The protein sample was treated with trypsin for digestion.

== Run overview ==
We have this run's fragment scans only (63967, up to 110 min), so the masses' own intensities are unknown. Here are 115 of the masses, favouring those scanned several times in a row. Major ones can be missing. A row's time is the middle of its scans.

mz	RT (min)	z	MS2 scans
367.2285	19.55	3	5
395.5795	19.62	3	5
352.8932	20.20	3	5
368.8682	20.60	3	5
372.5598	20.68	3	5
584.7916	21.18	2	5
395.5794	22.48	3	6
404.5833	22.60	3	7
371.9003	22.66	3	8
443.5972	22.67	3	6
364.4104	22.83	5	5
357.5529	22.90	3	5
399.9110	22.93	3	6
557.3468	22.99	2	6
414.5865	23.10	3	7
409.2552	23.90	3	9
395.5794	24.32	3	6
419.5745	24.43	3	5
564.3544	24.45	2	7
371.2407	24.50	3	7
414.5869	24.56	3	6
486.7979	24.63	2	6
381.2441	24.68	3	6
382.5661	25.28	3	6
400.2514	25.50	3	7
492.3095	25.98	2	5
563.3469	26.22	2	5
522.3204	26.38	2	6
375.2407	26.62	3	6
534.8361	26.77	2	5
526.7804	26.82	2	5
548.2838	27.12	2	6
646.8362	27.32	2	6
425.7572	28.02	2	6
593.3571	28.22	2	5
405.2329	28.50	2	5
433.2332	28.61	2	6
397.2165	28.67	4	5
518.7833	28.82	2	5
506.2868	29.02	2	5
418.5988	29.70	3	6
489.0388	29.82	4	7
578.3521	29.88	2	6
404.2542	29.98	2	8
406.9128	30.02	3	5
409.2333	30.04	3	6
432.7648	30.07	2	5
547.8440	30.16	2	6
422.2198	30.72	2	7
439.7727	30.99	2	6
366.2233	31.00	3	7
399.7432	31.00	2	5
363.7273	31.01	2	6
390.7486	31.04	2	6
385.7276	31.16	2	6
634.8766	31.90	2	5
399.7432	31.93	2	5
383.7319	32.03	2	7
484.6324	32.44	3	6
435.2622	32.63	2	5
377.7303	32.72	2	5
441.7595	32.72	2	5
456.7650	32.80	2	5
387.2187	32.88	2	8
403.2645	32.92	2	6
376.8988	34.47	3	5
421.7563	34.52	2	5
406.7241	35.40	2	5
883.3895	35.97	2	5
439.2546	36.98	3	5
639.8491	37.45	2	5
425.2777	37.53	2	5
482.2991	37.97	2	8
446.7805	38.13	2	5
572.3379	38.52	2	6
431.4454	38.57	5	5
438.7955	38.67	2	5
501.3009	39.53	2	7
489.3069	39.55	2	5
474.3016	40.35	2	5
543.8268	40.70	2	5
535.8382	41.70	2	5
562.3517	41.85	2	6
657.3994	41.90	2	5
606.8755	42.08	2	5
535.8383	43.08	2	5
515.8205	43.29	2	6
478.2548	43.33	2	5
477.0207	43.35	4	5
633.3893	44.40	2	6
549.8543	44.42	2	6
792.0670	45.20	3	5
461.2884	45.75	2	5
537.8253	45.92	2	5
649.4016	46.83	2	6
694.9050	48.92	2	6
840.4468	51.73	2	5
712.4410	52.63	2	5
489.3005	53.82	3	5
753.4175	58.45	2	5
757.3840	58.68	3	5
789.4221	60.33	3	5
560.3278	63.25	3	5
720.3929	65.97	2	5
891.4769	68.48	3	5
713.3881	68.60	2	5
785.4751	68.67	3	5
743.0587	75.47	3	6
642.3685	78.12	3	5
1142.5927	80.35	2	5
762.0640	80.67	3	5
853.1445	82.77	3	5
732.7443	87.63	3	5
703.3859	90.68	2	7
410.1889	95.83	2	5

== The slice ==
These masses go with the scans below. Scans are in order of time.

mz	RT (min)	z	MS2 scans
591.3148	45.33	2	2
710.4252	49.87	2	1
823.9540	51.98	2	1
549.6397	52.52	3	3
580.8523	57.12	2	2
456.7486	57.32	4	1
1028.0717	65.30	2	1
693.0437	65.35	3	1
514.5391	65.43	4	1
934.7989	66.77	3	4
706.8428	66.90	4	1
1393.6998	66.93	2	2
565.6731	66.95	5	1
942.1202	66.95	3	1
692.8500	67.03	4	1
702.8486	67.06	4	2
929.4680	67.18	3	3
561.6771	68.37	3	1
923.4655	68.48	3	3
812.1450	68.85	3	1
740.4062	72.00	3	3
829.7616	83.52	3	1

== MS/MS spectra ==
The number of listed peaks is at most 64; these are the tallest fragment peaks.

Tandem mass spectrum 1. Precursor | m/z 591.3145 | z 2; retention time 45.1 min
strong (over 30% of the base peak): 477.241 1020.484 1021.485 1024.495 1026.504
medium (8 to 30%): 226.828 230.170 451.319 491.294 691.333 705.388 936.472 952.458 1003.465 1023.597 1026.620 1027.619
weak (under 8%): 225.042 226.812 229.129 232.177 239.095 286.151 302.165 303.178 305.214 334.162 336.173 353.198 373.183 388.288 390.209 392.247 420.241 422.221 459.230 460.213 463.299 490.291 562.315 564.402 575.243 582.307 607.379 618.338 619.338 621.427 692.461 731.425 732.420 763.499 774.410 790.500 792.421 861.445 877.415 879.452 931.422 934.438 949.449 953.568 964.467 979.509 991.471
Labelled peaks: 303.178 [y3] | 390.209 [y4] | 477.241 [y5] | 691.333 [y7] | 491.294 [b1] | 705.388 [b3] | 792.421 [b4] | 879.452 [b5] | 936.472 [b6] | 229.129 [y2-NH3] | 286.151 [y3-NH3] | 373.183 [y4-NH3] | 459.230 [y5-H2O] | 460.213 [y5-NH3] | 575.243 [y6-NH3] | 774.410 [b4-H2O] | 861.445 [b5-H2O] | 463.299 [a1] | 582.307 [precursor-H2O^2+] | 305.214 [intact tag]
Possible sequences: {"[TMTpro]-WVDSSGAR": "almost certain, 99%"}

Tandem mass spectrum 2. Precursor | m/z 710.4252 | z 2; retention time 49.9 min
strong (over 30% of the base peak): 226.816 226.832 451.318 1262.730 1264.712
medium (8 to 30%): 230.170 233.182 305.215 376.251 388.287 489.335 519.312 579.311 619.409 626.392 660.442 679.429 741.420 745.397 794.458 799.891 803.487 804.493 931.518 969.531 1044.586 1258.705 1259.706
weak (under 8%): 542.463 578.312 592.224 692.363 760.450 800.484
Labelled peaks: 451.318 [y1] | 679.429 [y3] | 794.458 [y4] | 931.518 [y5] | 376.251 [b1] | 489.335 [b2] | 626.392 [b3] | 741.420 [b4] | 969.531 [b6] | 305.215 [intact tag]
Possible sequences: {"[TMTpro]-ALHDLDK[TMTpro]": "almost certain, 99%"}

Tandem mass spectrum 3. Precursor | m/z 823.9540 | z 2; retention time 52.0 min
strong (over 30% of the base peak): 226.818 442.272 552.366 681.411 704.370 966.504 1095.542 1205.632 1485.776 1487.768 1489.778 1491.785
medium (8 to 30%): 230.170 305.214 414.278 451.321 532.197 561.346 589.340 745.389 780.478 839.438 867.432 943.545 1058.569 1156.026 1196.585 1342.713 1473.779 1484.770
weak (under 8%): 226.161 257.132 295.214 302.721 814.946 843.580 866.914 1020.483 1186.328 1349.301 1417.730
Labelled peaks: 451.321 [y1] | 552.366 [y2] | 681.411 [y3] | 780.478 [y4] | 943.545 [y5] | 1058.569 [y6] | 1205.632 [y7] | 442.272 [b1] | 589.340 [b2] | 704.370 [b3] | 867.432 [b4] | 966.504 [b5] | 1095.542 [b6] | 1196.585 [b7] | 414.278 [a1] | 561.346 [a2] | 839.438 [a4] | 814.946 [precursor-H2O^2+] | 305.214 [intact tag]
Possible sequences: {"[TMTpro]-HFDYVETK[TMTpro]": "almost certain, 99%"}

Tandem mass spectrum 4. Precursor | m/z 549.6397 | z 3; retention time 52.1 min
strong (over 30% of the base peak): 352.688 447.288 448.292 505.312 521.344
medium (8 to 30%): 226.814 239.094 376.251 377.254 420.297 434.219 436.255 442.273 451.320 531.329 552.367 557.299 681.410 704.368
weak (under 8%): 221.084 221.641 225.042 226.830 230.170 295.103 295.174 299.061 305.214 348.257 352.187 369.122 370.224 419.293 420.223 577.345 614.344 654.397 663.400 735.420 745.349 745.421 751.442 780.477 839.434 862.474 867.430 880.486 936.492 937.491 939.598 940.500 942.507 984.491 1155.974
The same neutral mass as scan 3, at another charge and at about the same time. Shared peaks include scan 3's b1, b3, b4, y1, y2, y3 and y4.
Labelled peaks: 451.320 [y1] | 552.367 [y2] | 681.410 [y3] | 780.477 [y4] | 442.273 [b1] | 221.641 [b1^2+] | 295.174 [b2^2+] | 704.368 [b3] | 352.688 [b3^2+] | 867.430 [b4] | 434.219 [b4^2+] | 663.400 [y3-H2O] | 839.434 [a4] | 305.214 [intact tag]
Possible sequences: {"[TMTpro]-HFDYVETK[TMTpro]": "almost certain, 99%"}

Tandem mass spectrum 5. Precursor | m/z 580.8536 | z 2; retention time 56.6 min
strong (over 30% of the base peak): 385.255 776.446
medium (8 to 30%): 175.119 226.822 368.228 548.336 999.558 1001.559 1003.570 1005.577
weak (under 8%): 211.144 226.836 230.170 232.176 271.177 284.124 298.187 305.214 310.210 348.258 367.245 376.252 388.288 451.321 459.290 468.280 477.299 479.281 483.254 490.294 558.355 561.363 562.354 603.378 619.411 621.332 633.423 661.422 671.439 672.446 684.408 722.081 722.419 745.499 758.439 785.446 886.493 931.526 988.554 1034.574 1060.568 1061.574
Labelled peaks: 175.119 [y1] | 385.255 [y3] | 684.408 [y6] | 785.446 [y7] | 376.252 [b1] | 477.299 [b2] | 548.336 [b3] | 661.422 [b4] | 776.446 [b5] | 271.177 [y2-NH3] | 367.245 [y3-H2O] | 368.228 [y3-NH3] | 483.254 [y4-NH3] | 459.290 [b2-H2O] | 758.439 [b5-H2O] | 348.258 [a1] | 633.423 [a4] | 211.144 [int(PL)] | 305.214 [intact tag]
Possible sequences: {"[TMTpro]-ATAIDPLR": "highly likely, 95%"}

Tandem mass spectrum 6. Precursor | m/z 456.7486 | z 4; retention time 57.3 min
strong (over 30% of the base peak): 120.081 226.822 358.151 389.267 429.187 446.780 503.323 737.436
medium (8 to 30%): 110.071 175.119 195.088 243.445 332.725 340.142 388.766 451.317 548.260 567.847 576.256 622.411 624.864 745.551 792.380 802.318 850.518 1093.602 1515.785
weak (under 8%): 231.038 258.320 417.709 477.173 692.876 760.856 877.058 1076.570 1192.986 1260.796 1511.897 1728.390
Labelled peaks: 175.119 [y1] | 332.725 [y3^2+] | 389.267 [y4^2+] | 446.780 [y5^2+] | 503.323 [y6^2+] | 567.847 [y7^2+] | 624.864 [y8^2+] | 195.088 [b2] | 358.151 [b3] | 429.187 [b4] | 576.256 [b5] | 340.142 [b3-H2O] | 802.318 [b7-NH3] | 548.260 [a5] | 110.071 [immonium H] | 120.081 [immonium F]
Possible sequences: {"HGYAFNELDLGK[TMTpro]R": "almost certain, 99%"}

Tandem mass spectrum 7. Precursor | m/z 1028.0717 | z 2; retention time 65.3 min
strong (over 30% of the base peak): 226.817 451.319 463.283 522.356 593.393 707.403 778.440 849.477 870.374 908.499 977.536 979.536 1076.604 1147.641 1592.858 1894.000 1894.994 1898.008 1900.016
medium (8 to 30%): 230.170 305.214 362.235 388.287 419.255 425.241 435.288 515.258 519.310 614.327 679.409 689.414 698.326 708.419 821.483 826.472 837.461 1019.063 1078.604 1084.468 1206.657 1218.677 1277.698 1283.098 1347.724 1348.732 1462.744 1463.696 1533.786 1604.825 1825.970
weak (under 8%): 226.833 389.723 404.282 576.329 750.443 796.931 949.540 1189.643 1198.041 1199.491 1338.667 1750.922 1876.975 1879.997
Labelled peaks: 451.319 [y1] | 522.356 [y2] | 593.393 [y3] | 708.419 [y4] | 837.461 [y5] | 908.499 [y6] | 979.536 [y7] | 1078.604 [y8] | 1206.657 [y9] | 1277.698 [y10] | 1348.732 [y11] | 1592.858 [y13] | 796.931 [y13^2+] | 362.235 [b1] | 463.283 [b2] | 707.403 [b4] | 778.440 [b5] | 849.477 [b6] | 977.536 [b7] | 1076.604 [b8] | 1147.641 [b9] | 1218.677 [b10] | 1347.724 [b11] | 1462.744 [b12] | 1533.786 [b13] | 1604.825 [b14] | 1189.643 [y9-NH3] | 435.288 [a2] | 679.409 [a4] | 750.443 [a5] | 821.483 [a6] | 949.540 [a7] | 1019.063 [precursor-H2O^2+] | 515.258 [int(PFAAQ)] | 614.327 [int(PFAAQV)] | 305.214 [intact tag]
Possible sequences: {"[TMTpro]-GTPFAAQVAAEDAAK[TMTpro]": "almost certain, 99%"}
Likely also present: [TMTpro]-VDGLHYFSDNK[TMTpro]DVDGDQTYMR, charge 3, m/z 1028.51; its peaks: 519.310 [b2] | 576.329 [b3] | 689.414 [b4] | 698.326 [y5] | 826.472 [b5] | 870.374 [y7] | 1084.468 [y9] | 1199.491 [y10] | 1338.667 [b9]

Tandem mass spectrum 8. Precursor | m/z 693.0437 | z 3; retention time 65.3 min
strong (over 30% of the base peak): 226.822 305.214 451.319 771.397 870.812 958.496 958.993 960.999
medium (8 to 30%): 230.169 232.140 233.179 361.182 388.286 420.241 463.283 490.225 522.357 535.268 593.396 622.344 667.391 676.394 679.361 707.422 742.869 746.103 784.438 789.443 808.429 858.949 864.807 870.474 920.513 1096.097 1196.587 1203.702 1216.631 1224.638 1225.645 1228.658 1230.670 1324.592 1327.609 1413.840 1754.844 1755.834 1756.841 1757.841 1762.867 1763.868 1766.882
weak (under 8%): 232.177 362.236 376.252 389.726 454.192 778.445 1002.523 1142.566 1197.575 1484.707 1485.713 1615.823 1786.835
Labelled peaks: 451.319 [y1] | 522.357 [y2] | 593.396 [y3] | 1228.658 [y9] | 362.236 [b1] | 463.283 [b2] | 778.445 [b5] | 305.214 [intact tag]
Possible sequences: {"[TMTpro]-GTPFAAQVAAEDAAK[TMTpro] with a sodium ion in place of a proton (+21.982 Da); the site is not settled": "about even, 40%", "other": "about even, 60%"}

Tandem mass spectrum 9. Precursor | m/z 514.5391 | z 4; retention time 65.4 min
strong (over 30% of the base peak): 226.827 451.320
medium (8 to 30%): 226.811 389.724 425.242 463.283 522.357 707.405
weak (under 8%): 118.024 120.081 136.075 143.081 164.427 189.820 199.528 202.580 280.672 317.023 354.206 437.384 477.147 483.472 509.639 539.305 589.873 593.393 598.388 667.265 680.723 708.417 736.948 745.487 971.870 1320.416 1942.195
The same neutral mass as scan 7, at another charge and at about the same time. The peaks in common include that scan's b2, b4, y1, y2, y3 and y4.
Labelled peaks: 451.320 [y1] | 522.357 [y2] | 593.393 [y3] | 708.417 [y4] | 463.283 [b2] | 707.405 [b4] | 120.081 [immonium F]
Possible sequences: {"[TMTpro]-GTPFAAQVAAEDAAK[TMTpro]": "highly likely, 90%"}

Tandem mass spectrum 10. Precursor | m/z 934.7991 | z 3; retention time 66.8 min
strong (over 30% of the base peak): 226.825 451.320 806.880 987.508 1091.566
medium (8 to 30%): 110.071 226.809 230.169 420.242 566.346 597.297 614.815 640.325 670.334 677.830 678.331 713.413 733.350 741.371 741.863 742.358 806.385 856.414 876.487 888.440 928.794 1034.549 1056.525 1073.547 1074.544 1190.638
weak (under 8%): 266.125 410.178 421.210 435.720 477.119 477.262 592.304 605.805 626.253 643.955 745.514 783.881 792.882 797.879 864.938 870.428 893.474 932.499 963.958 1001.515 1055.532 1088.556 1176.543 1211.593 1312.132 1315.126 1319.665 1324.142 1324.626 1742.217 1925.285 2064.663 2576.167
Labelled peaks: 451.320 [y1] | 566.346 [y2] | 713.413 [y3] | 1034.549 [y6] | 1091.566 [y7] | 1190.638 [y8] | 420.242 [b1] | 477.262 [b2] | 640.325 [b3] | 741.371 [b4] | 888.440 [b5] | 987.508 [b6] | 1074.544 [b7] | 678.331 [b9^2+] | 742.358 [b10^2+] | 806.880 [b11^2+] | 856.414 [b12^2+] | 963.958 [b15^2+] | 1176.543 [b18^2+] | 1073.547 [y7-H2O] | 870.428 [b5-H2O] | 1056.525 [b7-H2O] | 733.350 [b10-H2O^2+] | 797.879 [b11-H2O^2+] | 928.794 [precursor-H2O^3+] | 410.178 [int(H[Oxidation]QQ)] | 110.071 [immonium H]
Possible sequences: {"[TMTpro]-DGYTFVSH[Oxidation]QQEVGTGYFDK[TMTpro]": "about even, 45%", "other": "about even, 55%"}

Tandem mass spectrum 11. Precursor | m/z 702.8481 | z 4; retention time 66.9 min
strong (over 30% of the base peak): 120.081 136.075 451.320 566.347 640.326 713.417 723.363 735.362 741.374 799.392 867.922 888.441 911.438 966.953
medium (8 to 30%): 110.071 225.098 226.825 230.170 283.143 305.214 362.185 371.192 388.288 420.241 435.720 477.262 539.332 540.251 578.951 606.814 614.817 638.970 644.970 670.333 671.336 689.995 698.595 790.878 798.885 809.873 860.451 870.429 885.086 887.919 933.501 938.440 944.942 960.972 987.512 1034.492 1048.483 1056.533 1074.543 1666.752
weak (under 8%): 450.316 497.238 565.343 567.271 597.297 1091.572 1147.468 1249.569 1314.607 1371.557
Labelled peaks: 451.320 [y1] | 566.347 [y2] | 713.417 [y3] | 933.501 [y5] | 1091.572 [y7] | 671.336 [y9^2+] | 735.362 [y10^2+] | 799.392 [y11^2+] | 867.922 [y12^2+] | 578.951 [y12^3+] | 911.438 [y13^2+] | 960.972 [y14^2+] | 420.241 [b1] | 477.262 [b2] | 640.326 [b3] | 741.374 [b4] | 888.441 [b5] | 987.512 [b6] | 1074.543 [b7] | 670.333 [b9^2+] | 809.873 [b11^2+] | 887.919 [b13^2+] | 938.440 [b14^2+] | 966.953 [b15^2+] | 1048.483 [b16^2+] | 790.878 [y11-NH3^2+] | 723.363 [b4-H2O] | 870.429 [b5-H2O] | 1056.533 [b7-H2O] | 597.297 [b8-H2O^2+] | 860.451 [a5] | 698.595 [precursor-NH3^4+] | 225.098 [int(SH)] | 110.071 [immonium H] | 120.081 [immonium F] | 136.075 [immonium Y] | 305.214 [intact tag]
Possible sequences: {"[TMTpro]-DGYTFVSHQQEVGTGYFDK[TMTpro] and a sodium ion in place of a proton (+21.982 Da), position not fixed by the fragments": "highly likely, 90%"}

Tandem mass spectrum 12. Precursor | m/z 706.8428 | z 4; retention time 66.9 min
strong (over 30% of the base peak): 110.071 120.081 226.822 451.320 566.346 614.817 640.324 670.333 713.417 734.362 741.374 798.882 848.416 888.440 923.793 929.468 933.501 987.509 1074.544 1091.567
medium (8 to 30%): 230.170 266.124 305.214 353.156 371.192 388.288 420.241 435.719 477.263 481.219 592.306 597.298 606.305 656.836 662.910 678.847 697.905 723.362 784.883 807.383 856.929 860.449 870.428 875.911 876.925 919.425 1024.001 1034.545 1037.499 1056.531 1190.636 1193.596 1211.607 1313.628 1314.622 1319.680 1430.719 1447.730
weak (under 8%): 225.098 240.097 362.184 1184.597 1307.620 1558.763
Compared with scan 11, this peptide measures about 15.98 Da heavier. Shared peaks include that scan's b6, b7, b9^2+, y1, y2, y3, y5 and y7. Shifted by that mass, divided by the ion's charge: scan 11's y11^2+ to 807.383, y12^2+ to 875.911, y13^2+ to 919.425.
Labelled peaks: 451.320 [y1] | 566.346 [y2] | 713.417 [y3] | 933.501 [y5] | 1034.545 [y6] | 1091.567 [y7] | 1190.636 [y8] | 807.383 [y11^2+] | 875.911 [y12^2+] | 919.425 [y13^2+] | 420.241 [b1] | 477.263 [b2] | 640.324 [b3] | 741.374 [b4] | 888.440 [b5] | 987.509 [b6] | 1074.544 [b7] | 1211.607 [b8] | 606.305 [b8^2+] | 670.333 [b9^2+] | 734.362 [b10^2+] | 723.362 [b4-H2O] | 870.428 [b5-H2O] | 1056.531 [b7-H2O] | 1193.596 [b8-H2O] | 597.298 [b8-H2O^2+] | 860.449 [a5] | 225.098 [int(SH)] | 266.124 [int(HQ)] | 353.156 [int(SHQ)] | 481.219 [int(SHQQ)] | 110.071 [immonium H] | 120.081 [immonium F] | 305.214 [intact tag]
Possible sequences: {"[TMTpro]-DGYTFVSHQQEVGTGYFDK[TMTpro], carrying a potassium ion in place of a proton (+37.956 Da) at an undetermined site": "highly likely, 90%"}

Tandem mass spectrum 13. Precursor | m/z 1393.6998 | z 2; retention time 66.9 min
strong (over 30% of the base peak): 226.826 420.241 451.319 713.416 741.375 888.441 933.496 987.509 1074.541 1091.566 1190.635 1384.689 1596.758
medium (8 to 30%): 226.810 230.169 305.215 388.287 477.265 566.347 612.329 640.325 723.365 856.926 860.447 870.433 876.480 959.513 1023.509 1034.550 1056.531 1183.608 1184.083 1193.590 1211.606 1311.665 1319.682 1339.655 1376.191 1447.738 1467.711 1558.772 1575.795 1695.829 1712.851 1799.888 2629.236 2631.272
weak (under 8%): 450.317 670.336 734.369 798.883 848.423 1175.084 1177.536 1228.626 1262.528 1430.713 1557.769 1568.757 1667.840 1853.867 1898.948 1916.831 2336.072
Against scan 11, this peptide measures about 21.98 Da lighter. Recurring here: that scan's b6, b7, b9^2+, y1, y2, y3, y5 and y7. Shifted by that mass, divided by the ion's charge: scan 11's b11^2+ to 798.883, y12^2+ to 856.926.
Labelled peaks: 451.319 [y1] | 566.347 [y2] | 713.416 [y3] | 876.480 [y4] | 933.496 [y5] | 1034.550 [y6] | 1091.566 [y7] | 1190.635 [y8] | 1319.682 [y9] | 1447.738 [y10] | 1575.795 [y11] | 1712.851 [y12] | 856.926 [y12^2+] | 1799.888 [y13] | 1898.948 [y14] | 1023.509 [y15^2+] | 1184.083 [y18^2+] | 420.241 [b1] | 477.265 [b2] | 640.325 [b3] | 741.375 [b4] | 888.441 [b5] | 987.509 [b6] | 1074.541 [b7] | 1211.606 [b8] | 1339.655 [b9] | 670.336 [b9^2+] | 1467.711 [b10] | 734.369 [b10^2+] | 1596.758 [b11] | 798.883 [b11^2+] | 1695.829 [b12] | 848.423 [b12^2+] | 2336.072 [b18] | 1430.713 [y10-NH3] | 1557.769 [y11-H2O] | 1558.772 [y11-NH3] | 1175.084 [y18-H2O^2+] | 723.365 [b4-H2O] | 870.433 [b5-H2O] | 1056.531 [b7-H2O] | 1193.590 [b8-H2O] | 612.329 [a3] | 860.447 [a5] | 959.513 [a6] | 1183.608 [a8] | 1311.665 [a9] | 1568.757 [a11] | 1667.840 [a12] | 1384.689 [precursor-H2O^2+] | 305.215 [intact tag]
Possible sequences: {"[TMTpro]-DGYTFVSHQQEVGTGYFDK[TMTpro]": "almost certain, 99%"}

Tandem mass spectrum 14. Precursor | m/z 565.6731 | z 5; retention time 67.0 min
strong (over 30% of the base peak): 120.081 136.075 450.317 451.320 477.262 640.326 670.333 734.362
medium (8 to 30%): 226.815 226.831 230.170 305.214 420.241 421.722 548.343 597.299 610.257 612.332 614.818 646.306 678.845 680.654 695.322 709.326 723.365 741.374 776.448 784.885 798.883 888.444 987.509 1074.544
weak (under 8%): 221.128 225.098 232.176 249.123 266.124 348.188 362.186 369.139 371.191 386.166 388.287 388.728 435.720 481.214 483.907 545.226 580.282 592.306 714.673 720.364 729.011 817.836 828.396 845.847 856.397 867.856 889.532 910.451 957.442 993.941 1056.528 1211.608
Compared with scan 13, the neutral mass is about 37.94 Da heavier. Recurring here: scan 13's b5, b6, b7, b8, b9^2+, b10^2+, b11^2+ and y1.
Labelled peaks: 451.320 [y1] | 646.306 [y14^3+] | 729.011 [y16^3+] | 420.241 [b1] | 477.262 [b2] | 640.326 [b3] | 741.374 [b4] | 888.444 [b5] | 987.509 [b6] | 1074.544 [b7] | 1211.608 [b8] | 670.333 [b9^2+] | 734.362 [b10^2+] | 798.883 [b11^2+] | 723.365 [b4-H2O] | 1056.528 [b7-H2O] | 597.299 [b8-H2O^2+] | 612.332 [a3] | 221.128 [int(TF-CO)] | 225.098 [int(SH)] | 249.123 [int(TF)] | 266.124 [int(HQ)] | 386.166 [int(QQE)] | 481.214 [int(SHQQ)] | 120.081 [immonium F] | 136.075 [immonium Y] | 305.214 [intact tag]
Possible sequences: {"[TMTpro]-DGYTFVSHQQEVGTGYFDK[TMTpro] with a calcium ion in place of two protons (+37.947 Da); the site is not settled": "highly likely, 90%"}

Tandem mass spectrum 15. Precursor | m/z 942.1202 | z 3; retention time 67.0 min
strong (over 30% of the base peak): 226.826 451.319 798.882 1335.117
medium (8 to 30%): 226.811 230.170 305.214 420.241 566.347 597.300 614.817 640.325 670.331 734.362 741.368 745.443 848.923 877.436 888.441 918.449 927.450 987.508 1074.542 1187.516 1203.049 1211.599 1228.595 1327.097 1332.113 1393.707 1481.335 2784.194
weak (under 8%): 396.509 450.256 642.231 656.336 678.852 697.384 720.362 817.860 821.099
Same neutral mass as scan 12, at another charge and at about the same time. A modification may sit on another residue here, which would move the fragments between the two sites. Shared peaks include scan 12's b4, b5, b6, b7, b8, b9^2+, b10^2+ and y1.
Labelled peaks: 451.319 [y1] | 1228.595 [y8] | 1203.049 [y18^2+] | 420.241 [b1] | 640.325 [b3] | 741.368 [b4] | 888.441 [b5] | 987.508 [b6] | 1074.542 [b7] | 1211.599 [b8] | 670.331 [b9^2+] | 734.362 [b10^2+] | 798.882 [b11^2+] | 927.450 [b14^2+] | 1187.516 [b18^2+] | 597.300 [b8-H2O^2+] | 918.449 [b14-H2O^2+] | 305.214 [intact tag]
Possible sequences: {"[TMTpro]-DGYTFVSHQQEVGTGYFDK[TMTpro], carrying a potassium ion in place of a proton (+37.956 Da) at an undetermined site": "highly likely, 90%"}

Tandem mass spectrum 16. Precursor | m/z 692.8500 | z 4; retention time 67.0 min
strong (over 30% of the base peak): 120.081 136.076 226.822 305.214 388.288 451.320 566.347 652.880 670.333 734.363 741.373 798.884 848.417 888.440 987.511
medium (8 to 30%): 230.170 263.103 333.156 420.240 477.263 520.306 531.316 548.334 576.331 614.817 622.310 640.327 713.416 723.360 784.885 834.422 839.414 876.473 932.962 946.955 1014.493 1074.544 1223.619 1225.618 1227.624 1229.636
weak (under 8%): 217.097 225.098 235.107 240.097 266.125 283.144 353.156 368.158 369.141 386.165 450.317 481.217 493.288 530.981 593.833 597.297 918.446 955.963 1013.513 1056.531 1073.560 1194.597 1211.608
Compared with scan 13, this peptide measures about 18.01 Da lighter. The peaks in common include that scan's b9^2+, b10^2+, b11^2+, b12^2+, y1, y2, y3 and y4. Shifted by that mass: scan 13's y7 to 1073.560.
Labelled peaks: 451.320 [y1] | 566.347 [y2] | 713.416 [y3] | 876.473 [y4] | 1073.560 [y7] | 420.240 [b1] | 477.263 [b2] | 640.327 [b3] | 741.373 [b4] | 888.440 [b5] | 987.511 [b6] | 1074.544 [b7] | 1211.608 [b8] | 670.333 [b9^2+] | 734.363 [b10^2+] | 798.884 [b11^2+] | 848.417 [b12^2+] | 918.446 [b14^2+] | 946.955 [b15^2+] | 548.334 [y2-H2O] | 622.310 [b3-H2O] | 723.360 [b4-H2O] | 1056.531 [b7-H2O] | 597.297 [b8-H2O^2+] | 839.414 [b12-H2O^2+] | 225.098 [int(SH)] | 235.107 [int(FD-CO)] | 263.103 [int(FD)] | 266.125 [int(HQ)] | 353.156 [int(SHQ)] | 368.158 [int(GYF)] | 386.165 [int(QQE)] | 481.217 [int(SHQQ)] | 120.081 [immonium F] | 136.076 [immonium Y] | 305.214 [intact tag]
Possible sequences: {"[TMTpro]-DGYTFVSHQQEVGT[Dehydrated]GYFDK[TMTpro]": "highly likely, 85%", "other": "less likely, 15%"}

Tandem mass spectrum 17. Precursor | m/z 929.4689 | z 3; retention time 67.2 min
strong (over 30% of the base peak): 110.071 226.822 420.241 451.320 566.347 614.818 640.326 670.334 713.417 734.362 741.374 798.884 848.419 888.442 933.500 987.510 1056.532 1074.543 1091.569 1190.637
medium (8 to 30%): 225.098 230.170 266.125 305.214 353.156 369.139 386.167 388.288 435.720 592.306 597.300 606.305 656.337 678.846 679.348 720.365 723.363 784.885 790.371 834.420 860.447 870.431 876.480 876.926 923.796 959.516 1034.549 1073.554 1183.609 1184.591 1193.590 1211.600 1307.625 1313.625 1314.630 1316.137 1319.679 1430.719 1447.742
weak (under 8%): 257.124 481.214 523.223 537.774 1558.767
The same neutral mass as scan 13, in a different charge state and at about the same time. The peaks in common include scan 13's y3, y4, y5, y6, y7, y8, y9 and y10.
Labelled peaks: 451.320 [y1] | 566.347 [y2] | 713.417 [y3] | 876.480 [y4] | 933.500 [y5] | 1034.549 [y6] | 1091.569 [y7] | 1190.637 [y8] | 1319.679 [y9] | 1447.742 [y10] | 420.241 [b1] | 640.326 [b3] | 741.374 [b4] | 888.442 [b5] | 987.510 [b6] | 1074.543 [b7] | 1211.600 [b8] | 606.305 [b8^2+] | 670.334 [b9^2+] | 734.362 [b10^2+] | 798.884 [b11^2+] | 848.419 [b12^2+] | 876.926 [b13^2+] | 1073.554 [y7-H2O] | 537.774 [y7-NH3^2+] | 1430.719 [y10-NH3] | 1558.767 [y11-NH3] | 723.363 [b4-H2O] | 870.431 [b5-H2O] | 1056.532 [b7-H2O] | 1193.590 [b8-H2O] | 597.300 [b8-H2O^2+] | 790.371 [b11-NH3^2+] | 860.447 [a5] | 959.516 [a6] | 1183.609 [a8] | 923.796 [precursor-NH3^3+] | 225.098 [int(SH)] | 257.124 [int(QQ)] | 266.125 [int(HQ)] | 353.156 [int(SHQ)] | 386.167 [int(QQE)] | 481.214 [int(SHQQ)] | 523.223 [int(HQQE)] | 110.071 [immonium H] | 305.214 [intact tag]
Possible sequences: {"[TMTpro]-DGYTFVSHQQEVGTGYFDK[TMTpro]": "almost certain, 99%"}

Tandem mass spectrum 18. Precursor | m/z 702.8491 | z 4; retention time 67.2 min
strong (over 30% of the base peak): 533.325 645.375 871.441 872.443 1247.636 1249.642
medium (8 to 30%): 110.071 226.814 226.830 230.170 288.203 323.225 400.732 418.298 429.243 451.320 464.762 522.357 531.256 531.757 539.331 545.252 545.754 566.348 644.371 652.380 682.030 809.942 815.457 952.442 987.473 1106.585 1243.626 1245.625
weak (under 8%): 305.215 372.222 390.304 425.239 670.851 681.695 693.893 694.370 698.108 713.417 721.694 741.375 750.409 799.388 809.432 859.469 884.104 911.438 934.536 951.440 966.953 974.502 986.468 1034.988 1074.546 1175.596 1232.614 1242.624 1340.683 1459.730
Labelled peaks: 451.320 [y1] | 566.348 [y2] | 713.417 [y3] | 799.388 [y11^2+] | 911.438 [y13^2+] | 741.375 [b4] | 1074.546 [b7] | 966.953 [b15^2+] | 110.071 [immonium H] | 305.215 [intact tag]
Possible sequences: {"[TMTpro]-DGYTFVSHQQEVGTGYFDK[TMTpro], carrying a sodium ion in place of a proton (+21.982 Da) at an undetermined site": "about even, 40%", "other": "about even, 60%"}

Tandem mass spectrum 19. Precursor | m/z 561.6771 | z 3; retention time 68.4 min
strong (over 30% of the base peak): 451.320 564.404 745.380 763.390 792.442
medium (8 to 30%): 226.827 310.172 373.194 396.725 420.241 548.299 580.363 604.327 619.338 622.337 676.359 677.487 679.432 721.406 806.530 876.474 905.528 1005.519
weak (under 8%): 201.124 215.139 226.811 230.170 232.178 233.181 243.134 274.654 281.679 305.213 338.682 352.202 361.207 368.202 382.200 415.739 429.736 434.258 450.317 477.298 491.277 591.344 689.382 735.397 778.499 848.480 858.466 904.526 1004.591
Labelled peaks: 451.320 [y1] | 580.363 [y2] | 679.432 [y3] | 778.499 [y4] | 434.258 [b1] | 622.337 [b3] | 721.406 [b4] | 792.442 [b5] | 905.528 [b6] | 1004.591 [b7] | 281.679 [y2-H2O^2+] | 604.327 [b3-H2O] | 305.213 [intact tag]
Possible sequences: {"[TMTpro]-Q[Deamidated]STVALVVEK[TMTpro]": "almost certain, 98%"}
Likely also present: [TMTpro]-DAGAGSIEILK[TMTpro], charge 3, m/z 561.34; its peaks: 491.277 [b2] | 548.299 [b3] | 564.404 [y2] | 619.338 [b4] | 676.359 [b5] | 677.487 [y3] | 763.390 [b6] | 806.530 [y4] | 876.474 [b7] | 1005.519 [b8]

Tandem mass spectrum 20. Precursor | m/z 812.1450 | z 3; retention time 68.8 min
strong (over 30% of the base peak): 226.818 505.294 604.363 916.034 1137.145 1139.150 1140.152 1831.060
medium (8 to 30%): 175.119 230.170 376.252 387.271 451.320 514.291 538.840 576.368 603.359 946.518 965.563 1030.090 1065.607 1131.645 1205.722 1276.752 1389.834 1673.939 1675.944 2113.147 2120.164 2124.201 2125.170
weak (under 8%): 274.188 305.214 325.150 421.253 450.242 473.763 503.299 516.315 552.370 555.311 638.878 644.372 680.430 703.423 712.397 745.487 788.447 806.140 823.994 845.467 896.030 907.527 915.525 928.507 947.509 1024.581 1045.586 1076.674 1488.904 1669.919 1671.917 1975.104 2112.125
Labelled peaks: 175.119 [y1] | 274.188 [y2] | 387.271 [y3] | 516.315 [y4] | 644.372 [y5] | 1076.674 [y6] | 538.840 [y6^2+] | 1205.722 [y7] | 603.359 [y7^2+] | 1276.752 [y8] | 638.878 [y8^2+] | 1389.834 [y9] | 1488.904 [y10] | 823.994 [y12^2+] | 1831.060 [y14] | 916.034 [y14^2+] | 965.563 [y15^2+] | 1030.090 [y16^2+] | 376.252 [b1] | 505.294 [b2] | 604.363 [b3] | 788.447 [b5] | 845.467 [b6] | 946.518 [b7] | 1045.586 [b8] | 896.030 [b12^2+] | 1024.581 [b14^2+] | 907.527 [y14-NH3^2+] | 928.507 [b7-H2O] | 576.368 [a3] | 806.140 [precursor-H2O^3+] | 555.311 [int(PSGTVL)] | 305.214 [intact tag]
Possible sequences: {"[TMTpro]-AEVPSGTVLAEK[TMTpro]QELVR": "almost certain, 99%"}

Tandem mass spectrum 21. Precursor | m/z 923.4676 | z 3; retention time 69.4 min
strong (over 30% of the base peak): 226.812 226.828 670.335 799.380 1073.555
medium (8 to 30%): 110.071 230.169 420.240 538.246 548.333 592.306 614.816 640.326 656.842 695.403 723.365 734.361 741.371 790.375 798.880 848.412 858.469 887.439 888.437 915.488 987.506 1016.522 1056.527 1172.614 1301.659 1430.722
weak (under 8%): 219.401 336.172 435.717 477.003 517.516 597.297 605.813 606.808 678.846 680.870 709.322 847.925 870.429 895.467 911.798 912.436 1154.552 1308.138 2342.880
The same neutral mass as scan 16, in a different charge state, but 2 min later. A modification may sit on another residue here, which would move the fragments between the two sites. Recurring here: that scan's b4, b5, b6, b9^2+, b10^2+, b11^2+, b12^2+ and y7.
Labelled peaks: 548.333 [y2] | 695.403 [y3] | 858.469 [y4] | 915.488 [y5] | 1016.522 [y6] | 1073.555 [y7] | 1172.614 [y8] | 1301.659 [y9] | 847.925 [y12^2+] | 420.240 [b1] | 640.326 [b3] | 741.371 [b4] | 888.437 [b5] | 987.506 [b6] | 670.335 [b9^2+] | 734.361 [b10^2+] | 798.880 [b11^2+] | 848.412 [b12^2+] | 723.365 [b4-H2O] | 870.429 [b5-H2O] | 1056.527 [b7-H2O] | 597.297 [b8-H2O^2+] | 790.375 [b11-NH3^2+] | 110.071 [immonium H] | 799.380 [b11^2+ M+1]
Possible sequences: {"[TMTpro]-DGYTFVSHQQEVGTGYFD[Dehydrated]K[TMTpro]": "highly likely, 90%"}

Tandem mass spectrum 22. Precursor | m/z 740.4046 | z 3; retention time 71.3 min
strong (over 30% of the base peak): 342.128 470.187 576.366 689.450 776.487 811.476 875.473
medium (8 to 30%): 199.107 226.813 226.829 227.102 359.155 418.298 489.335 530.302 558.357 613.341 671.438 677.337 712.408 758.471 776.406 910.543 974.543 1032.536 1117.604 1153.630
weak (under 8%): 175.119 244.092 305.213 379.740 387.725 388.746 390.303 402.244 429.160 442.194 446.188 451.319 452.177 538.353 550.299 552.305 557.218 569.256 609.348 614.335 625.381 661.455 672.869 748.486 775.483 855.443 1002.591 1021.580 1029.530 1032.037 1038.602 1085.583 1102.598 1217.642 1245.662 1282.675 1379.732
Labelled peaks: 175.119 [y1] | 402.244 [y3] | 530.302 [y4] | 677.337 [y5] | 776.406 [y6] | 875.473 [y7] | 974.543 [y8] | 1102.598 [y9] | 418.298 [b1] | 489.335 [b2] | 576.366 [b3] | 689.450 [b4] | 776.487 [b5] | 1117.604 [b8] | 1245.662 [b9] | 613.341 [y5-CH4SO] | 712.408 [y6-CH4SO] | 811.476 [y7-CH4SO] | 910.543 [y8-CH4SO] | 1038.602 [y9-CH4SO] | 1085.583 [y9-NH3] | 1153.630 [y10-CH4SO] | 1282.675 [y11-CH4SO] | 1379.732 [y12-CH4SO] | 558.357 [b3-H2O] | 671.438 [b4-H2O] | 758.471 [b5-H2O] | 390.303 [a1] | 661.455 [a4] | 748.486 [a5] | 199.107 [int(PE-CO)] | 227.102 [int(PE)] | 244.092 [int(DQ)] | 342.128 [int(PED)] | 429.160 [int(SPED)] | 470.187 [int(PEDQ)] | 569.256 [int(PEDQV)] | 305.213 [intact tag]
Possible sequences: {"[TMTpro]-IASLSPEDQVVVM[Oxidation]QNLR": "almost certain, 99%"}

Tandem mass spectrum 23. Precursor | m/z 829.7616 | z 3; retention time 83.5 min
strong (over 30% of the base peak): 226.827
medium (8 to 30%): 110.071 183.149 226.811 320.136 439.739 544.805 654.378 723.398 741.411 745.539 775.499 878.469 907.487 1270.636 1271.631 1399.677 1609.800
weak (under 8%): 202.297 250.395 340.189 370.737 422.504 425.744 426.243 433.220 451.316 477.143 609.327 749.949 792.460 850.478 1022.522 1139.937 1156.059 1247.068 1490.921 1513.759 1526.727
Labelled peaks: 340.189 [y5^2+] | 792.460 [y6] | 907.487 [y7] | 1022.522 [y8] | 1270.636 [y10] | 1399.677 [y11] | 1609.800 [y13] | 654.378 [b3] | 741.411 [b4] | 878.469 [b5] | 439.739 [b5^2+] | 544.805 [b7^2+] | 609.327 [b8^2+] | 723.398 [b4-H2O] | 850.478 [a5] | 110.071 [immonium H] | 1271.631 [y10 M+1]
Possible sequences: {"[TMTpro]-FTTSHPIEFTDDIIEVYR": "almost certain, 99%"}

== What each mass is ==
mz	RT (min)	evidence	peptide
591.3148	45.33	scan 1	[TMTpro]-WVDSSGAR
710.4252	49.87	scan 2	[TMTpro]-ALHDLDK[TMTpro]
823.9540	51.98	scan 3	[TMTpro]-HFDYVETK[TMTpro]
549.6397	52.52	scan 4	[TMTpro]-HFDYVETK[TMTpro]
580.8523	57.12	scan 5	[TMTpro]-ATAIDPLR
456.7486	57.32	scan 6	HGYAFNELDLGK[TMTpro]R
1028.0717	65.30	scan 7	[TMTpro]-GTPFAAQVAAEDAAK[TMTpro]
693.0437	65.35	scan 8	[TMTpro]-GTPFAAQVAAEDAAK[TMTpro] with a sodium ion in place of a proton (+21.982 Da) (unlocalised) (only a guess)
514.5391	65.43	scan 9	[TMTpro]-GTPFAAQVAAEDAAK[TMTpro]
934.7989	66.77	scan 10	[TMTpro]-DGYTFVSH[Oxidation]QQEVGTGYFDK[TMTpro] (only a guess)
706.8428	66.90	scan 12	[TMTpro]-DGYTFVSHQQEVGTGYFDK[TMTpro], carrying a potassium ion in place of a proton (+37.956 Da) at an undetermined site
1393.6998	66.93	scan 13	[TMTpro]-DGYTFVSHQQEVGTGYFDK[TMTpro]
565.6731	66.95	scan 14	[TMTpro]-DGYTFVSHQQEVGTGYFDK[TMTpro] and a calcium ion in place of two protons (+37.947 Da), position not fixed by the fragments
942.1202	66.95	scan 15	[TMTpro]-DGYTFVSHQQEVGTGYFDK[TMTpro] and a potassium ion in place of a proton (+37.956 Da), position not fixed by the fragments
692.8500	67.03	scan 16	[TMTpro]-DGYTFVSHQQEVGT[Dehydrated]GYFDK[TMTpro]
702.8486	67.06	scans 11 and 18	[TMTpro]-DGYTFVSHQQEVGTGYFDK[TMTpro] plus a sodium ion in place of a proton (+21.982 Da), site not determined
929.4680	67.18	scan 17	[TMTpro]-DGYTFVSHQQEVGTGYFDK[TMTpro]
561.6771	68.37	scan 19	[TMTpro]-Q[Deamidated]STVALVVEK[TMTpro]
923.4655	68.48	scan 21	[TMTpro]-DGYTFVSHQQEVGTGYFD[Dehydrated]K[TMTpro]
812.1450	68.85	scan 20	[TMTpro]-AEVPSGTVLAEK[TMTpro]QELVR
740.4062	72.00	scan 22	[TMTpro]-IASLSPEDQVVVM[Oxidation]QNLR
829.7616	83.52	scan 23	[TMTpro]-FTTSHPIEFTDDIIEVYR